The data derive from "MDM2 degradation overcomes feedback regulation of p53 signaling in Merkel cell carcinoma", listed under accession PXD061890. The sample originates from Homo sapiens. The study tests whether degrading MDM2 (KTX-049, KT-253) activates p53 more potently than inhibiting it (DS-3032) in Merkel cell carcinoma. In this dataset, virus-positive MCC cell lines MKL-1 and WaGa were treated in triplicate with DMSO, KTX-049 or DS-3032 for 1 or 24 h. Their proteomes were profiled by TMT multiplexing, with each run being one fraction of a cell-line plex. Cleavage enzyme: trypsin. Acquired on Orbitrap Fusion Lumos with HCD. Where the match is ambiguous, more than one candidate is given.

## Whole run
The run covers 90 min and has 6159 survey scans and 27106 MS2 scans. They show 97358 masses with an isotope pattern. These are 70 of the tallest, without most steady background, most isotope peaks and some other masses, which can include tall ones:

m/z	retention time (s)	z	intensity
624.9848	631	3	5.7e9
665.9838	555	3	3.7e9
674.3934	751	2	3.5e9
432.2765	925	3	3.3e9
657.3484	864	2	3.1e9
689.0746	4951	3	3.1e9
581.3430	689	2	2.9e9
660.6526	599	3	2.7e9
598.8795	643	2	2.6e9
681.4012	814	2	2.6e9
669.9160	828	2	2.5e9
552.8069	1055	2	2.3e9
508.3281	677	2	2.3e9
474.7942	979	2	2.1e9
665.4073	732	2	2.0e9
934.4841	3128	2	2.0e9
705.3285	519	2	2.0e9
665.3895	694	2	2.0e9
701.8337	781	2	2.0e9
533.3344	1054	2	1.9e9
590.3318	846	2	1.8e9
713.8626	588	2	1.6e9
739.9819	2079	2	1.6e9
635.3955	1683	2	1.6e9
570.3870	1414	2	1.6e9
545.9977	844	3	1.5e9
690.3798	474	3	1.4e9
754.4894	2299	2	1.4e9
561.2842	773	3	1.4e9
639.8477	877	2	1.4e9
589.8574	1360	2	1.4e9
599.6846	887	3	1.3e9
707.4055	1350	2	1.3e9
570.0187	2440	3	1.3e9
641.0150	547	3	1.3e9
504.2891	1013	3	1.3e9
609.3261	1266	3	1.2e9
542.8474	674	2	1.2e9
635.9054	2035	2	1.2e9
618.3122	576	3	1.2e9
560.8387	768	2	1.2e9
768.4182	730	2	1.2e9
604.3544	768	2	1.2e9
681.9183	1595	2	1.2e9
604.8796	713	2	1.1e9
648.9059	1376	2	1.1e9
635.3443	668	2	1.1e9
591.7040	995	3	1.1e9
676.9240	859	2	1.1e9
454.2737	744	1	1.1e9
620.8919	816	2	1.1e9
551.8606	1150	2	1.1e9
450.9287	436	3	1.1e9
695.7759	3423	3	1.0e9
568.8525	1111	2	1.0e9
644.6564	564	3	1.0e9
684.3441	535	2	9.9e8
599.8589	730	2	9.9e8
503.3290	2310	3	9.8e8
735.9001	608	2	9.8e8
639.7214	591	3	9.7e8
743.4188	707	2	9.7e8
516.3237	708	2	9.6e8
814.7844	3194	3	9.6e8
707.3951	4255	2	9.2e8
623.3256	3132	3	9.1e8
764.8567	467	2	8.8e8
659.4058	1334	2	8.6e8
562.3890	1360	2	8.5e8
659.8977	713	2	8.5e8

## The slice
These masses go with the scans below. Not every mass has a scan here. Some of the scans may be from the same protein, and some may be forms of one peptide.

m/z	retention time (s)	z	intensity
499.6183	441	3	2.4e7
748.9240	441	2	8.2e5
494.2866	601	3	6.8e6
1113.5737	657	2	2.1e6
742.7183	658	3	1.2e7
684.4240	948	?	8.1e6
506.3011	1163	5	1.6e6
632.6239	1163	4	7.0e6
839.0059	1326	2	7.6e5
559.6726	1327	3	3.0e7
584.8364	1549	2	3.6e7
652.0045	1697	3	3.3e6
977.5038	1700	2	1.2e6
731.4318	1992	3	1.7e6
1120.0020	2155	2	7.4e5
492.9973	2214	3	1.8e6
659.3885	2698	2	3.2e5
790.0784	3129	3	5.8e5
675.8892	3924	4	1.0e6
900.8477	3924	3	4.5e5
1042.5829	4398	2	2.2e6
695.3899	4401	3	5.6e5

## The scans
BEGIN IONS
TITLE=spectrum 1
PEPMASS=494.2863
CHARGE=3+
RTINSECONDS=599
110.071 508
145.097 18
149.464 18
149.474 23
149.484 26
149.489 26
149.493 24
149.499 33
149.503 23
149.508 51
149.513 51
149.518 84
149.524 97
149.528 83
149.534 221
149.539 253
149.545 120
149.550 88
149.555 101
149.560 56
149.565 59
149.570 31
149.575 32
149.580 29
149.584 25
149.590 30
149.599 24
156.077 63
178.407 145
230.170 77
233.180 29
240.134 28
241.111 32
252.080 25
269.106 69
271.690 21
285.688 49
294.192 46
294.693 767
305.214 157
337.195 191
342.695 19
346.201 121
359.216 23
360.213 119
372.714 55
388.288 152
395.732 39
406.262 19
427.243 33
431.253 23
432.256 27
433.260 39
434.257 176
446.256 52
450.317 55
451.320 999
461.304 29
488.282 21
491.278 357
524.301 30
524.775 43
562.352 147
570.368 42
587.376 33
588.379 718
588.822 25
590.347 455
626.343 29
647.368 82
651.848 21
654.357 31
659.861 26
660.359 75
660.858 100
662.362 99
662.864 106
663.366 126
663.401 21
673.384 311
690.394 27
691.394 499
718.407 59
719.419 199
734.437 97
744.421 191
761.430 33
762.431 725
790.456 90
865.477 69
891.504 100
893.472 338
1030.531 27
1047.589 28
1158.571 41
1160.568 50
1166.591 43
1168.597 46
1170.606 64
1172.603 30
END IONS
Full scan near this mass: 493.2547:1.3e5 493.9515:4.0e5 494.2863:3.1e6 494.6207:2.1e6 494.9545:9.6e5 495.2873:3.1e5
Labelled peaks: 451.320 is y1; 588.379 is y2; 294.693 is y2++; 719.419 is y3; 360.213 is y3++; 790.456 is y4; 395.732 is y4++; 891.504 is y5; 446.256 is y5++; 1047.589 is y7; 524.301 is y7++; 434.257 is b1; 491.278 is b2; 590.347 is b3; 691.394 is b4; 762.431 is b5; 893.472 is b6; 1030.531 is b7; 570.368 is y2-H2O; 673.384 is b4-H2O; 744.421 is b5-H2O; 406.262 is a1; 562.352 is a3; 663.401 is a4; 734.437 is a5; 865.477 is a6; 488.282 is precursor-H2O+++; 241.111 is int. MH-CO; 269.106 is int. MH; 110.071 is imm. H; 305.214 is cleaved tag
Putative peptide: [TMTpro]-EGVTAMHK[TMTpro] (99%)
From: ATPase family AAA domain-containing protein 3A (ATAD3A, Q9NVI7) (or a close relative)

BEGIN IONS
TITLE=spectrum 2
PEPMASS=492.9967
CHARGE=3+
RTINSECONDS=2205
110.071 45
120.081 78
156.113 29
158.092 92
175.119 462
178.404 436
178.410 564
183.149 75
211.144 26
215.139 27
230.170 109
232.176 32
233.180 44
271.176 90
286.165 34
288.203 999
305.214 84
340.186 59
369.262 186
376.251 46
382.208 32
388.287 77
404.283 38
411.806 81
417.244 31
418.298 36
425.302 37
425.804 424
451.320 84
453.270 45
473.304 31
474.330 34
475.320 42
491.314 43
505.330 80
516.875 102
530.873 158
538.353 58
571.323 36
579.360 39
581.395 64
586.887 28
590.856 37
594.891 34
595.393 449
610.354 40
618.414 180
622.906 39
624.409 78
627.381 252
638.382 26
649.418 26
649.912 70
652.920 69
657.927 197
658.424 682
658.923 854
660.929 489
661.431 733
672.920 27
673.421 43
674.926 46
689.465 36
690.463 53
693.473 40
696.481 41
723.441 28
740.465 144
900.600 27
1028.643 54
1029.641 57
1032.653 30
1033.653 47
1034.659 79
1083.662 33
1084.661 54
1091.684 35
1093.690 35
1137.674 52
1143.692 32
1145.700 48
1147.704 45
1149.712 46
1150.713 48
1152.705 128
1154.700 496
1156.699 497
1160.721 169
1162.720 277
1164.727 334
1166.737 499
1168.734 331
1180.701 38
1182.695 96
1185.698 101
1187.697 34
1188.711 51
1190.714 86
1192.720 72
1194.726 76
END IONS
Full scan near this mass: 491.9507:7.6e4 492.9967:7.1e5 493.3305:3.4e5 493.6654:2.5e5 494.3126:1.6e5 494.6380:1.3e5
Labelled peaks: 175.119 is y1; 288.203 is y2; 417.244 is y3; 627.381 is y5; 740.465 is y6; 369.262 is b1++; 425.804 is b2++; 474.330 is b3++; 530.873 is b4++; 595.393 is b5++; 158.092 is y1-NH3; 271.176 is y2-NH3; 610.354 is y5-NH3; 723.441 is y6-NH3; 340.186 is int. PIE; 453.270 is int. LPIE; 305.214 is cleaved tag
Putative peptide: [TMTpro]-K[TMTpro]LPIELR (99%)
From: Pyridoxal phosphate phosphatase PHOSPHO2 (PHOSPHO2, Q8TCD6)

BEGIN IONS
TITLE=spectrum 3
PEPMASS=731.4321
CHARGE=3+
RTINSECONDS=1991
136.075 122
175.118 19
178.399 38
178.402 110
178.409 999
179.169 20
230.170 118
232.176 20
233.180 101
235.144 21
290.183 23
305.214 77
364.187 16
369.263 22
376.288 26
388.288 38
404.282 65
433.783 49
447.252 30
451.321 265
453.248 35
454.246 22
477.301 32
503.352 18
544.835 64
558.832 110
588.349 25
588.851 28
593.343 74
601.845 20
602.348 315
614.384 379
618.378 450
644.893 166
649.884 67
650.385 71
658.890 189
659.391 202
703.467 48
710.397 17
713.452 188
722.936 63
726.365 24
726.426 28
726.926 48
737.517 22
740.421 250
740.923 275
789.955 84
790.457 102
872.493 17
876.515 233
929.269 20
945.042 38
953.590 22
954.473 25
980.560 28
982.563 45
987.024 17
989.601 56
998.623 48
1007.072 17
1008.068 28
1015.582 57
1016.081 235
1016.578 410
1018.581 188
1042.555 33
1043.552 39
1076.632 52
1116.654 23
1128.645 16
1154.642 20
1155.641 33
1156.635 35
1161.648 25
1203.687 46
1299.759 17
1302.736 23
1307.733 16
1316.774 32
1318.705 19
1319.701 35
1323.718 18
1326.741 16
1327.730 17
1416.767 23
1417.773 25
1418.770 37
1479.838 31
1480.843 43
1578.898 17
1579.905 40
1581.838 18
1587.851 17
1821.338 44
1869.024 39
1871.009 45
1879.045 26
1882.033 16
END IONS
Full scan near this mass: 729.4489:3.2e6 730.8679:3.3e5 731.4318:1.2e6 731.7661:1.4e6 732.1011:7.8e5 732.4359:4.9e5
Labelled peaks: 451.321 is y1; 614.384 is y2; 713.452 is y3; 876.515 is y4; 989.601 is y5; 1076.632 is y6; 737.517 is b1; 369.263 is b1++; 433.783 is b2++; 953.590 is b3; 477.301 is b3++; 1116.654 is b4; 558.832 is b4++; 1203.687 is b5; 602.348 is b5++; 1316.774 is b6; 658.890 is b6++; 1479.838 is b7; 740.421 is b7++; 1578.898 is b8; 789.955 is b8++; 593.343 is b5-H2O++; 649.884 is b6-H2O++; 364.187 is int. YSI; 136.075 is imm. Y; 305.214 is cleaved tag; 650.385 is b6-H2O++ isotope; 659.391 is b6++ isotope; 740.923 is b7++ isotope; 790.457 is b8++ isotope; 1480.843 is b7 isotope
Putative peptide: [TMTpro]-K[TMTpro]ESYSIYVYK[TMTpro] (99%)
From: Histone H2B type 1-O (H2BC17, P23527) (or a close relative)

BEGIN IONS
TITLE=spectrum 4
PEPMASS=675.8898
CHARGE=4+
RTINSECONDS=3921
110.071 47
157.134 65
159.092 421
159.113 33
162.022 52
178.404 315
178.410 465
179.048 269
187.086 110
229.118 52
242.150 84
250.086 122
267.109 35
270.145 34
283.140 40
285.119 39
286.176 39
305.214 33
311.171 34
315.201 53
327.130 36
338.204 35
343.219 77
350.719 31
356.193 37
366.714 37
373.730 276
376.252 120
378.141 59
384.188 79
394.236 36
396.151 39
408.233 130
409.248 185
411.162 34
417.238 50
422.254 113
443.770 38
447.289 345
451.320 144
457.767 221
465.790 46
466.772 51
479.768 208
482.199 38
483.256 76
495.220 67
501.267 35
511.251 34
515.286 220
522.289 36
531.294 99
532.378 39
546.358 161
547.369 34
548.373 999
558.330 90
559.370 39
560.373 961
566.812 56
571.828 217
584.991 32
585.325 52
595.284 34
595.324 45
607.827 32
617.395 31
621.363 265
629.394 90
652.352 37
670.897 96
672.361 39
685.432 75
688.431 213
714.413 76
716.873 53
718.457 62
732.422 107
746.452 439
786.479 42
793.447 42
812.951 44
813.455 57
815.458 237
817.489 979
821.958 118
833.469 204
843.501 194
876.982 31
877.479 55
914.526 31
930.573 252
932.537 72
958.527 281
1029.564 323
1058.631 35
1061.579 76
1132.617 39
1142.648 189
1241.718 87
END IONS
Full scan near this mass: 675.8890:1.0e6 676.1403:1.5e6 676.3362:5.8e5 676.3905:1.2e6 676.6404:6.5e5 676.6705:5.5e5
Labelled peaks: 451.320 is y1; 548.373 is y2; 685.432 is y3; 343.219 is y3++; 786.479 is y4; 843.501 is y5; 422.254 is y5++; 958.527 is y6; 479.768 is y6++; 1029.564 is y7; 515.286 is y7++; 1142.648 is y8; 571.828 is y8++; 1241.718 is y9; 621.363 is y9++; 670.897 is y10++; 714.413 is y11++; 793.447 is y13++; 821.958 is y14++; 376.252 is b1; 447.289 is b2; 560.373 is b3; 746.452 is b4; 817.489 is b5; 930.573 is b6; 1058.631 is b7; 812.951 is y14-H2O++; 876.982 is y15-H2O++; 877.479 is y15-NH3++; 532.378 is a3; 718.457 is a4; 242.150 is int. LQ; 286.176 is int. SVV; 356.193 is int. LQGG; 411.162 is int. N[Deamidated]GTH; 110.071 is imm. H; 159.092 is imm. W; 305.214 is cleaved tag; 813.455 is y14-H2O++ isotope
Putative peptide: [TMTpro]-AALWALQGGTSVVIAN[Deamidated]GTHPK[TMTpro] (99%)
From: Delta-1-pyrroline-5-carboxylate synthase (ALDH18A1, P54886)

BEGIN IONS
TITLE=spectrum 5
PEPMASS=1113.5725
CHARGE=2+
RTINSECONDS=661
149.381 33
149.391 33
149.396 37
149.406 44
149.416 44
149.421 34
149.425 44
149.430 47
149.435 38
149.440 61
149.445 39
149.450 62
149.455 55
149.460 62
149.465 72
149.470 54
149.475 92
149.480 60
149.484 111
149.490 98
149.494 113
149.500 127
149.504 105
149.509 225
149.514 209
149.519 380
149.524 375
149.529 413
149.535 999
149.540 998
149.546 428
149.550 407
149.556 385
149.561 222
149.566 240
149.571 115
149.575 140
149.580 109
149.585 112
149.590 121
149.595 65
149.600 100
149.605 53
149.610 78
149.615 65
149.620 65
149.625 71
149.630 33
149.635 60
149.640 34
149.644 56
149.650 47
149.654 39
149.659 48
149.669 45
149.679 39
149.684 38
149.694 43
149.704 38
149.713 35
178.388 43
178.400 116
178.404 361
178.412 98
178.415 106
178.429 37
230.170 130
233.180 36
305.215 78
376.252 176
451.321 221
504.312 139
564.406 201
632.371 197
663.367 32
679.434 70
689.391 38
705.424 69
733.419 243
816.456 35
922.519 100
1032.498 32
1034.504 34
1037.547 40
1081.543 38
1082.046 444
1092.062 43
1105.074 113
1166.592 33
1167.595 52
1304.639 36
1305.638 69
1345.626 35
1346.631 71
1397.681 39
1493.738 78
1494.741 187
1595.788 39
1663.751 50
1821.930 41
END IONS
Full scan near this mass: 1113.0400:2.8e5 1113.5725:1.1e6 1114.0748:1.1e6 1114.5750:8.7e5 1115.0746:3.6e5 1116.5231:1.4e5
Labelled peaks: 451.321 is y1; 564.406 is y2; 679.434 is y3; 922.519 is y5; 1037.547 is y6; 1166.592 is y7; 1493.738 is y10; 376.252 is b1; 504.312 is b2; 632.371 is b3; 733.419 is b4; 1304.639 is b9; 705.424 is a4; 305.215 is cleaved tag
Putative peptide: [TMTpro]-AQQTPTEEDNEDLK[TMTpro] (90%)
From: Microtubule cross-linking factor 3 (MTCL3, Q5TF21)

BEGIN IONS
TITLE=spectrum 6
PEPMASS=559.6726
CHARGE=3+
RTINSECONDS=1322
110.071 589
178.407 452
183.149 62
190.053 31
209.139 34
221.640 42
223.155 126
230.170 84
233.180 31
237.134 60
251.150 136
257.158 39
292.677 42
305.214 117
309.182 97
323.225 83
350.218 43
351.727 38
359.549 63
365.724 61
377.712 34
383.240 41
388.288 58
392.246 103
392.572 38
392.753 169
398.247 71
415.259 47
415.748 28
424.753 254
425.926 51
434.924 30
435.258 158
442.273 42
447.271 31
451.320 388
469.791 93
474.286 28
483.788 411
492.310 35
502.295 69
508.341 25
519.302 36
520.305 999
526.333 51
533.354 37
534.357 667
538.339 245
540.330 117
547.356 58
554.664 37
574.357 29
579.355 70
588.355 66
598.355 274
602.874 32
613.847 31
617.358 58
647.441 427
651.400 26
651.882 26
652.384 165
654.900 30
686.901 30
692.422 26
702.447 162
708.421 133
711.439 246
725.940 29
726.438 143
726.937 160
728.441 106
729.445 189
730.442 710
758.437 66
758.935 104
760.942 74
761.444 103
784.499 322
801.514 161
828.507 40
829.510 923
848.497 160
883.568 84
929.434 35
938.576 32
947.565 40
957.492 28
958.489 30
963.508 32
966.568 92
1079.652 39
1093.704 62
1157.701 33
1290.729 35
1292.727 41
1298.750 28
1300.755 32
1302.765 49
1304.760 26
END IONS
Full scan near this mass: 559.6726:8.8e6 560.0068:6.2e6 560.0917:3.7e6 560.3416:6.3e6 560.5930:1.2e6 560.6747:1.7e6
Labelled peaks: 451.320 is y1; 598.355 is y2; 711.439 is y3; 848.497 is y4; 424.753 is y4++; 947.565 is y5; 474.286 is y5++; 1157.701 is y7; 579.355 is y7++; 392.246 is b1; 520.305 is b2; 617.358 is b3; 730.442 is b4; 829.510 is b5; 966.568 is b6; 483.788 is b6++; 1079.652 is b7; 540.330 is b7++; 613.847 is b8++; 534.357 is y2-CH4SO; 647.441 is y3-CH4SO; 784.499 is y4-CH4SO; 392.753 is y4-CH4SO++; 883.568 is y5-CH4SO; 1093.704 is y7-CH4SO; 547.356 is y7-CH4SO++; 502.295 is b2-H2O; 492.310 is a2; 702.447 is a4; 801.514 is a5; 938.576 is a6; 538.339 is precursor-CH4SO+++; 209.139 is int. VH-CO; 223.155 is int. HL-CO; 237.134 is int. VH; 251.150 is int. HL; 350.218 is int. LVH; 447.271 is int. PLVH; 110.071 is imm. H; 305.214 is cleaved tag
Putative peptide: [TMTpro]-SQPLVHLM[Oxidation]K[TMTpro] (99%)
From: Protein transport protein Sec24B (SEC24B, O95487)

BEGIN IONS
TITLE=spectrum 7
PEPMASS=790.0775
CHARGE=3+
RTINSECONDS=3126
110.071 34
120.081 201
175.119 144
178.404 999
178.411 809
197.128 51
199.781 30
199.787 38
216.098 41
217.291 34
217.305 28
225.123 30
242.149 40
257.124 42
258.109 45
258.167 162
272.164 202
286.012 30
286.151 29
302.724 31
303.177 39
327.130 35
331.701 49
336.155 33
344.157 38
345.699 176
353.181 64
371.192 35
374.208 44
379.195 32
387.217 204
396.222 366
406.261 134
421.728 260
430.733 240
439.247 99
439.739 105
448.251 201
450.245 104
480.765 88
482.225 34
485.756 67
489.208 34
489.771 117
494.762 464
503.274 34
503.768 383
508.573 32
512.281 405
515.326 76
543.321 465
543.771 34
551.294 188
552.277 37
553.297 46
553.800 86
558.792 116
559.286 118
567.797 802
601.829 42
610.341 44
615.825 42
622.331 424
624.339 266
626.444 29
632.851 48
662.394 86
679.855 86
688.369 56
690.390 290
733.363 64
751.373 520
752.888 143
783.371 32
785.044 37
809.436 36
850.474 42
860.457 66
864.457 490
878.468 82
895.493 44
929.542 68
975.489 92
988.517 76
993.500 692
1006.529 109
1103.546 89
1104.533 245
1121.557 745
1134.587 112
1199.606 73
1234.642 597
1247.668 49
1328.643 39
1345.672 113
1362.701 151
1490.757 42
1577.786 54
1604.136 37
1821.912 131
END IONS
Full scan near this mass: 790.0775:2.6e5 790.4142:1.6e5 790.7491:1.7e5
Labelled peaks: 175.119 is y1; 303.177 is y2; 450.245 is y3; 551.294 is y4; 622.331 is y5; 751.373 is y6; 864.457 is y7; 993.500 is y8; 1121.557 is y9; 1234.642 is y10; 1362.701 is y11; 1490.757 is y12; 1577.786 is y13; 406.261 is b1; 543.321 is b2; 272.164 is b2++; 690.390 is b3; 345.699 is b3++; 396.222 is b4++; 878.468 is b5; 439.739 is b5++; 1006.529 is b6; 503.768 is b6++; 1134.587 is b7; 567.797 is b7++; 1247.668 is b8; 624.339 is b8++; 688.369 is b9++; 752.888 is b10++; 809.436 is b11++; 286.151 is y2-NH3; 733.363 is y6-H2O; 975.489 is y8-H2O; 1103.546 is y9-H2O; 1104.533 is y9-NH3; 552.277 is y9-H2O++; 1345.672 is y11-NH3; 387.217 is b4-H2O++; 860.457 is b5-H2O; 430.733 is b5-H2O++; 988.517 is b6-H2O; 494.762 is b6-H2O++; 558.792 is b7-H2O++; 559.286 is b7-NH3++; 615.825 is b8-NH3++; 679.855 is b9-NH3++; 515.326 is a2; 662.394 is a3; 850.474 is a5; 216.098 is int. SQ; 242.149 is int. QL; 257.124 is int. QQ; 258.109 is int. QE; 336.155 is int. FTS; 344.157 is int. SQQ; 353.181 is int. LQE-H2O; 371.192 is int. LQE; 110.071 is imm. H; 120.081 is imm. F
Putative peptide: [TMTpro]-THFTSQQLQELEATFQR (99%)
From: Pituitary homeobox 1 (PITX1, P78337) (or a close relative)

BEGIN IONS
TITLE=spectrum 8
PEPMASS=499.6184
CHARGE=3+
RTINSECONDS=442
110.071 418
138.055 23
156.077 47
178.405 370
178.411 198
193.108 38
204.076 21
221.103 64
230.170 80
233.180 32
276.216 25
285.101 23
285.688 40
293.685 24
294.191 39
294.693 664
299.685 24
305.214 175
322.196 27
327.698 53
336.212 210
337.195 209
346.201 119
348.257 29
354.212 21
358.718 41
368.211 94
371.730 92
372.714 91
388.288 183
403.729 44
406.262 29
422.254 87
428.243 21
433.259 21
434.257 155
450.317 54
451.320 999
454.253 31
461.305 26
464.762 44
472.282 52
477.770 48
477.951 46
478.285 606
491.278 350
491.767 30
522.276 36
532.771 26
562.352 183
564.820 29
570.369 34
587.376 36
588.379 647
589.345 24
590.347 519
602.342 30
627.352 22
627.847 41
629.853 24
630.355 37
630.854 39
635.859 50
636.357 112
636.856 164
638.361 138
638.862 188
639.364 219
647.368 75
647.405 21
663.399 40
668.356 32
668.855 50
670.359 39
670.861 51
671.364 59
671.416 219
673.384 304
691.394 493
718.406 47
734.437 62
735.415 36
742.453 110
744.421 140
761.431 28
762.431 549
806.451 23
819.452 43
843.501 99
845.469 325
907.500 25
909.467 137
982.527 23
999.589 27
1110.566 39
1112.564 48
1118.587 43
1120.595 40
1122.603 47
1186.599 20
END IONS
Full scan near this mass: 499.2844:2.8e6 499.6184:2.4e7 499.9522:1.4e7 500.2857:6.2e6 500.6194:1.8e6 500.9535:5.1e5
Compared with scan 1, the neutral mass is about 16.00 Da heavier. The peaks in common include scan 1's b1, b2, b3, b4, b5, y1, y2 and y2++. Shifted by that mass, divided by the ion's charge: scan 1's b6 to 909.467, y3 to 735.415, y3++ to 368.211, y4 to 806.451, y4++ to 403.729.
Labelled peaks: 451.320 is y1; 588.379 is y2; 294.693 is y2++; 735.415 is y3; 368.211 is y3++; 806.451 is y4; 403.729 is y4++; 907.500 is y5; 454.253 is y5++; 434.257 is b1; 491.278 is b2; 590.347 is b3; 691.394 is b4; 762.431 is b5; 909.467 is b6; 570.369 is y2-H2O; 671.416 is y3-CH4SO; 336.212 is y3-CH4SO++; 742.453 is y4-CH4SO; 371.730 is y4-CH4SO++; 843.501 is y5-CH4SO; 422.254 is y5-CH4SO++; 999.589 is y7-CH4SO; 673.384 is b4-H2O; 744.421 is b5-H2O; 845.469 is b6-CH4SO; 982.527 is b7-CH4SO; 406.262 is a1; 562.352 is a3; 663.399 is a4; 734.437 is a5; 478.285 is precursor-CH4SO+++; 285.101 is int. M[Oxidation]H; 110.071 is imm. H; 305.214 is cleaved tag
Putative peptide: [TMTpro]-EGVTAM[Oxidation]HK[TMTpro] (99%)
From: ATPase family AAA domain-containing protein 3A (ATAD3A, Q9NVI7) (or a close relative)

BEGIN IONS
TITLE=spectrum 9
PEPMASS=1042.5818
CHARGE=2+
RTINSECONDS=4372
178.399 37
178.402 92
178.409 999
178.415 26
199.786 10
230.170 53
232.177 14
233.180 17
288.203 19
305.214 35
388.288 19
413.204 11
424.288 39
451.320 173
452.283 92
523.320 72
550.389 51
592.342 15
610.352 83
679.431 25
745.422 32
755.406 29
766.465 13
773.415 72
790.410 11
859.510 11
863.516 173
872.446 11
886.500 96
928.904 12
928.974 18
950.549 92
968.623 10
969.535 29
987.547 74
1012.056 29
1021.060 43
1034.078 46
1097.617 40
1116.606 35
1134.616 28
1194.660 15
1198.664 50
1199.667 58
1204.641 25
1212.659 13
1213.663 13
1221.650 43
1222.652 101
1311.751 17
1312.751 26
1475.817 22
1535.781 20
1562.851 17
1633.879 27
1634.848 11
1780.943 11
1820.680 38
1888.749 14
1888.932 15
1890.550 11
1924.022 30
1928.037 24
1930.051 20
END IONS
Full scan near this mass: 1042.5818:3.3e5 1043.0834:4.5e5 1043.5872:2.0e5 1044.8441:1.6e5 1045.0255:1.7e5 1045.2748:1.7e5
Labelled peaks: 451.320 is y1; 550.389 is y2; 679.431 is y3; 766.465 is y4; 863.516 is y5; 950.549 is y6; 1097.617 is y7; 1198.664 is y8; 1311.751 is y9; 452.283 is b1; 523.320 is b2; 610.352 is b3; 773.415 is b4; 886.500 is b5; 987.547 is b6; 1134.616 is b7; 1221.650 is b8; 592.342 is b3-H2O; 755.406 is b4-H2O; 969.535 is b6-H2O; 1116.606 is b7-H2O; 424.288 is a1; 745.422 is a4; 1034.078 is precursor-NH3++; 413.204 is int. PSEV; 305.214 is cleaved tag; 1199.667 is y8 isotope; 1312.751 is y9 isotope
Putative peptide: [TMTpro]-FASYLTFSPSEVK[TMTpro] (99%)
From: Delta-1-pyrroline-5-carboxylate synthase (ALDH18A1, P54886)

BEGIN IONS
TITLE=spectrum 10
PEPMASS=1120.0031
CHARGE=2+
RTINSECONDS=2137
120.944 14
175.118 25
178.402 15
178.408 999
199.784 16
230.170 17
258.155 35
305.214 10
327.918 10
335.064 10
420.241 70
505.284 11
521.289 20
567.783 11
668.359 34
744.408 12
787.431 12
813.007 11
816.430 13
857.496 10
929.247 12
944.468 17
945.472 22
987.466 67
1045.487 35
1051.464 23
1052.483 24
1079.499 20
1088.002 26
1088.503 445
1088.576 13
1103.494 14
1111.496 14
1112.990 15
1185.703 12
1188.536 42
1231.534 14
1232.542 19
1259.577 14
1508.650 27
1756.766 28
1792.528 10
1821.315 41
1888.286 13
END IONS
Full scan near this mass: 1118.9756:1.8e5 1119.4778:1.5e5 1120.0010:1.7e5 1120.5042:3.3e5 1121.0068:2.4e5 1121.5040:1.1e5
Labelled peaks: 175.118 is y1; 1051.464 is y8; 420.241 is b1; 521.289 is b2; 668.359 is b3; 944.468 is b5; 1188.536 is b7; 1259.577 is b8; 258.155 is y2-CH4SO; 987.466 is y8-CH4SO; 1231.534 is y10-CH4SO; 1088.002 is precursor-CH4SO++; 1111.496 is precursor-NH3++; 305.214 is cleaved tag; 1232.542 is y10-CH4SO isotope
Putative peptide: [TMTpro]-DTFFEEDAC[Carbamidomethyl]QLQEM[Oxidation]R (90%)
From: Microtubule cross-linking factor 3 (MTCL3, Q5TF21)

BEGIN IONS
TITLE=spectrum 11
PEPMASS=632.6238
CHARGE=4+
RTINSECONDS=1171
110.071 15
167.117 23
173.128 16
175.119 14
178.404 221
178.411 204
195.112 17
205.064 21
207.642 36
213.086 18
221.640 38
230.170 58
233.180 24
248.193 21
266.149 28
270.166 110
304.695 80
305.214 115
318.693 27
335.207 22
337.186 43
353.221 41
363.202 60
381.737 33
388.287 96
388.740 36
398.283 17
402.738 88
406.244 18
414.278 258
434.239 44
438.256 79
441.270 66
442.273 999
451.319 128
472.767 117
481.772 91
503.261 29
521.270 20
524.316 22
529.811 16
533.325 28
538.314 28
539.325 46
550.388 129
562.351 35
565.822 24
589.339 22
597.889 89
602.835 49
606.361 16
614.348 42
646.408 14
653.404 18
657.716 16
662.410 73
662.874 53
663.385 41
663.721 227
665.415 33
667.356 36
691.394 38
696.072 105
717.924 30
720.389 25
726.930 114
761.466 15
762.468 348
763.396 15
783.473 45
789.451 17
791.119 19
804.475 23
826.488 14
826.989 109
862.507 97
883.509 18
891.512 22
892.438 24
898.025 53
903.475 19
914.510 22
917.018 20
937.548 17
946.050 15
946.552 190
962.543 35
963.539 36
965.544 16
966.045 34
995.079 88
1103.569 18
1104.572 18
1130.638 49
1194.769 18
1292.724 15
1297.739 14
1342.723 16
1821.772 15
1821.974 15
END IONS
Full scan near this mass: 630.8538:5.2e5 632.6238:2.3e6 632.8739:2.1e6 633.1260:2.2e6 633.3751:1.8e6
Labelled peaks: 451.319 is y1; 550.388 is y2; 665.415 is y3; 762.468 is y4; 381.737 is y4++; 1194.769 is y5; 597.889 is y5++; 662.410 is y6++; 726.930 is y7++; 783.473 is y8++; 826.989 is y9++; 862.507 is y10++; 898.025 is y11++; 946.552 is y12++; 995.079 is y13++; 663.721 is y13+++; 696.072 is y14+++; 442.273 is b1; 221.640 is b1++; 539.325 is b2; 270.166 is b2++; 318.693 is b3++; 804.475 is b5; 402.738 is b5++; 438.256 is b6++; 962.543 is b7; 481.772 is b7++; 538.314 is b8++; 602.835 is b9++; 667.356 is b10++; 883.509 is b11++; 589.339 is b11+++; 653.404 is y6-H2O++; 717.924 is y7-H2O++; 937.548 is y12-H2O++; 472.767 is b7-H2O++; 414.278 is a1; 167.117 is int. PP-CO; 195.112 is int. PP; 213.086 is int. PD; 266.149 is int. PPA; 337.186 is int. PPAA; 363.202 is int. PPPA; 434.239 is int. PPPAA; 521.270 is int. PPPAAS; 562.351 is int. EK[TMTpro]; 691.394 is int. EEK[TMTpro]; 110.071 is imm. H; 305.214 is cleaved tag; 963.539 is b7 isotope
Putative peptide: [TMTpro]-HPPPAASLEEK[TMTpro]PDVK[TMTpro] (99%)
From: Spermatogenesis-associated protein 33 (SPATA33, Q96N06)

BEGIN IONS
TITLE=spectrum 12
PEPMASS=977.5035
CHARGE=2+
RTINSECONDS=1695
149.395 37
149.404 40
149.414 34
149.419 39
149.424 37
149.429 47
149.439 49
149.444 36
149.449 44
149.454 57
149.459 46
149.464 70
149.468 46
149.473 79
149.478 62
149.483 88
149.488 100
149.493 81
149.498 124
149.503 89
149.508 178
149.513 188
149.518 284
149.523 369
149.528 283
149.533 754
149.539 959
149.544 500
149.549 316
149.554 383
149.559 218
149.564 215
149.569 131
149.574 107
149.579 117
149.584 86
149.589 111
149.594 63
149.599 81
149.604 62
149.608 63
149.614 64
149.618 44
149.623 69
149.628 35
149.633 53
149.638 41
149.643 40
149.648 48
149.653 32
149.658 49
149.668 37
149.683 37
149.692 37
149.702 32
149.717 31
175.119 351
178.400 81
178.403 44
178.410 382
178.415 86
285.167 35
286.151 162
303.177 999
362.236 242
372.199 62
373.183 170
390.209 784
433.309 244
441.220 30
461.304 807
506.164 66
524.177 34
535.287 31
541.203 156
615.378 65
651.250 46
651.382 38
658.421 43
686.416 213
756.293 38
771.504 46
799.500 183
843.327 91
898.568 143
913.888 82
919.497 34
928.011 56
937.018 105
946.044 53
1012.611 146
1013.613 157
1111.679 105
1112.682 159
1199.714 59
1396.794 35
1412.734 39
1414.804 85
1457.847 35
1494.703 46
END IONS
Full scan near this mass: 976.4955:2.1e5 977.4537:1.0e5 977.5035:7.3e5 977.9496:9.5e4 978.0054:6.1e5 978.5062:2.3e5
Labelled peaks: 175.119 is y1; 303.177 is y2; 390.209 is y3; 541.203 is y4; 756.293 is y6; 843.327 is y7; 362.236 is b1; 461.304 is b2; 615.378 is b4; 686.416 is b5; 799.500 is b6; 898.568 is b7; 1012.611 is b8; 1111.679 is b9; 285.167 is y2-H2O; 286.151 is y2-NH3; 372.199 is y3-H2O; 373.183 is y3-NH3; 524.177 is y4-NH3; 651.250 is y5-H2O; 433.309 is a2; 658.421 is a5; 771.504 is a6; 1013.613 is b8 isotope
Putative peptide: [TMTpro]-GVPGAIVNVSSQC[Trioxidation]SQR (90%)
From: L-xylulose reductase (DCXR, Q7Z4W1)

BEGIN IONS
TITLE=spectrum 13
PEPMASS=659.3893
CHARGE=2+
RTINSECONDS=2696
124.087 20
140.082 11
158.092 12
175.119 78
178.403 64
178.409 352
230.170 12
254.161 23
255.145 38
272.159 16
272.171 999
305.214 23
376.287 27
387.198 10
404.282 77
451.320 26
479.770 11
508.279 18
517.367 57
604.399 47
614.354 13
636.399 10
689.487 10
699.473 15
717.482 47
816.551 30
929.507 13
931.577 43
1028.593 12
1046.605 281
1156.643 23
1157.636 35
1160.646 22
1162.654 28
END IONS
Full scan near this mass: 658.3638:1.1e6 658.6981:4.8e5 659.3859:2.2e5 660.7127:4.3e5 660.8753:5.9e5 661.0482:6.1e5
Labelled peaks: 175.119 is y1; 272.171 is y2; 387.198 is y3; 404.282 is b1; 517.367 is b2; 604.399 is b3; 717.482 is b4; 816.551 is b5; 931.577 is b6; 1046.605 is b7; 158.092 is y1-NH3; 254.161 is y2-H2O; 255.145 is y2-NH3; 699.473 is b4-H2O; 1028.593 is b7-H2O; 376.287 is a1; 689.487 is a4; 305.214 is cleaved tag
Putative peptide: [TMTpro]-VLSLVDDPR (99%)
From: Large ribosomal subunit protein mL37 (MRPL37, Q9BZE1)

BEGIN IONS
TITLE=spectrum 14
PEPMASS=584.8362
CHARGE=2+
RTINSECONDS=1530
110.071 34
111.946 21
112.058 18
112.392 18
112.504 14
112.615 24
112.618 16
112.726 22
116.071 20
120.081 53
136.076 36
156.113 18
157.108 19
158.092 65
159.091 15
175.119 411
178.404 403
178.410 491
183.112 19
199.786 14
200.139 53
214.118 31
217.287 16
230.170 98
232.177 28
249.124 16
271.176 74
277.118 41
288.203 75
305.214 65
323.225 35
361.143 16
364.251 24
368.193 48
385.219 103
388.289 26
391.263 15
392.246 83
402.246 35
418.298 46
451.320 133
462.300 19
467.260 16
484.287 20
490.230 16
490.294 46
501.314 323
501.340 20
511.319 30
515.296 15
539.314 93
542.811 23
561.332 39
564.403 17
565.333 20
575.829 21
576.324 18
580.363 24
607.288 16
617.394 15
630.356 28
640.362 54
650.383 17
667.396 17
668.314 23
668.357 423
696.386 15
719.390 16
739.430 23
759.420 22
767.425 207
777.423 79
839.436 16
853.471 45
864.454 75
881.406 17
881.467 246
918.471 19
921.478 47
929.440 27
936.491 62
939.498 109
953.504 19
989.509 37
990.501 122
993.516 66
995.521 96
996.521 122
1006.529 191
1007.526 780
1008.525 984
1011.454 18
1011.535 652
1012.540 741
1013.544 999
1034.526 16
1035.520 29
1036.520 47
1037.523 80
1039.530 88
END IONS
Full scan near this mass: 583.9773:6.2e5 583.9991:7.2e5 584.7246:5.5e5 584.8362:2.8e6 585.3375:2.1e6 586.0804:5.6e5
Labelled peaks: 175.119 is y1; 288.203 is y2; 402.246 is y3; 501.314 is y4; 630.356 is y5; 777.423 is y6; 392.246 is b1; 539.314 is b2; 668.357 is b3; 767.425 is b4; 881.467 is b5; 157.108 is y1-H2O; 158.092 is y1-NH3; 271.176 is y2-NH3; 385.219 is y3-NH3; 484.287 is y4-NH3; 759.420 is y6-H2O; 364.251 is a1; 511.319 is a2; 640.362 is a3; 739.430 is a4; 853.471 is a5; 575.829 is precursor-H2O++; 576.324 is precursor-NH3++; 490.230 is int. FEVN; 120.081 is imm. F; 305.214 is cleaved tag
Putative peptide: [TMTpro]-SFEVNLR (99%)
From: L-xylulose reductase (DCXR, Q7Z4W1)

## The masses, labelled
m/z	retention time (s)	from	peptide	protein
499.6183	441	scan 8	[TMTpro]-EGVTAM[Oxidation]HK[TMTpro]	ATAD3A (or a close relative)
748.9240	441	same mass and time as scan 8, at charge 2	[TMTpro]-EGVTAM[Oxidation]HK[TMTpro]	ATAD3A (or a close relative)
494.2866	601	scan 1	[TMTpro]-EGVTAMHK[TMTpro]	ATAD3A (or a close relative)
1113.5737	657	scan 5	[TMTpro]-AQQTPTEEDNEDLK[TMTpro]	MTCL3
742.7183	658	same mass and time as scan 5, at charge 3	[TMTpro]-AQQTPTEEDNEDLK[TMTpro]	MTCL3
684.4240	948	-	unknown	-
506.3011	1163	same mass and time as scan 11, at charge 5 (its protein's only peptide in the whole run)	[TMTpro]-HPPPAASLEEK[TMTpro]PDVK[TMTpro]	SPATA33 (rests on one peptide)
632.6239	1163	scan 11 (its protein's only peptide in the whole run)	[TMTpro]-HPPPAASLEEK[TMTpro]PDVK[TMTpro]	SPATA33 (rests on one peptide)
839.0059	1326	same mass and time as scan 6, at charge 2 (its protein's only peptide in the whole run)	[TMTpro]-SQPLVHLM[Oxidation]K[TMTpro]	SEC24B (rests on one peptide)
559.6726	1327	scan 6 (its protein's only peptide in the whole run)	[TMTpro]-SQPLVHLM[Oxidation]K[TMTpro]	SEC24B (rests on one peptide)
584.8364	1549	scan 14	[TMTpro]-SFEVNLR	DCXR
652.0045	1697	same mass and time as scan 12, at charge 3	[TMTpro]-GVPGAIVNVSSQC[Trioxidation]SQR	DCXR
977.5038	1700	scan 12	[TMTpro]-GVPGAIVNVSSQC[Trioxidation]SQR	DCXR
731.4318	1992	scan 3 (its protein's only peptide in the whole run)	[TMTpro]-K[TMTpro]ESYSIYVYK[TMTpro]	H2BC17 (or a close relative) (rests on one peptide)
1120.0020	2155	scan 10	[TMTpro]-DTFFEEDAC[Carbamidomethyl]QLQEM[Oxidation]R	MTCL3
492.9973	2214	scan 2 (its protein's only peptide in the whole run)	[TMTpro]-K[TMTpro]LPIELR	PHOSPHO2 (rests on one peptide)
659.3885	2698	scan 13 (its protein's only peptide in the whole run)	[TMTpro]-VLSLVDDPR	MRPL37 (rests on one peptide)
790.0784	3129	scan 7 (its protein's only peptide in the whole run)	[TMTpro]-THFTSQQLQELEATFQR	PITX1 (or a close relative) (rests on one peptide)
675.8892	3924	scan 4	[TMTpro]-AALWALQGGTSVVIAN[Deamidated]GTHPK[TMTpro]	ALDH18A1
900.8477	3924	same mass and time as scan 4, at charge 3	[TMTpro]-AALWALQGGTSVVIAN[Deamidated]GTHPK[TMTpro]	ALDH18A1
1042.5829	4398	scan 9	[TMTpro]-FASYLTFSPSEVK[TMTpro]	ALDH18A1
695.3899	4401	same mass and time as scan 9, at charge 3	[TMTpro]-FASYLTFSPSEVK[TMTpro]	ALDH18A1

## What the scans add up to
- Scans 4 and 9: 2 peptides of Delta-1-pyrroline-5-carboxylate synthase (ALDH18A1, P54886). These scans cover residues 314-334 and 650-662 of its 795 residues.
- Scans 5 and 10: 2 peptides of Microtubule cross-linking factor 3 (MTCL3, Q5TF21). These scans cover residues 382-396 and 513-526 of its 947 residues.
- Scans 12 and 14: 2 peptides of L-xylulose reductase (DCXR, Q7Z4W1). These scans cover residues 103-109 and 126-141 of its 244 residues.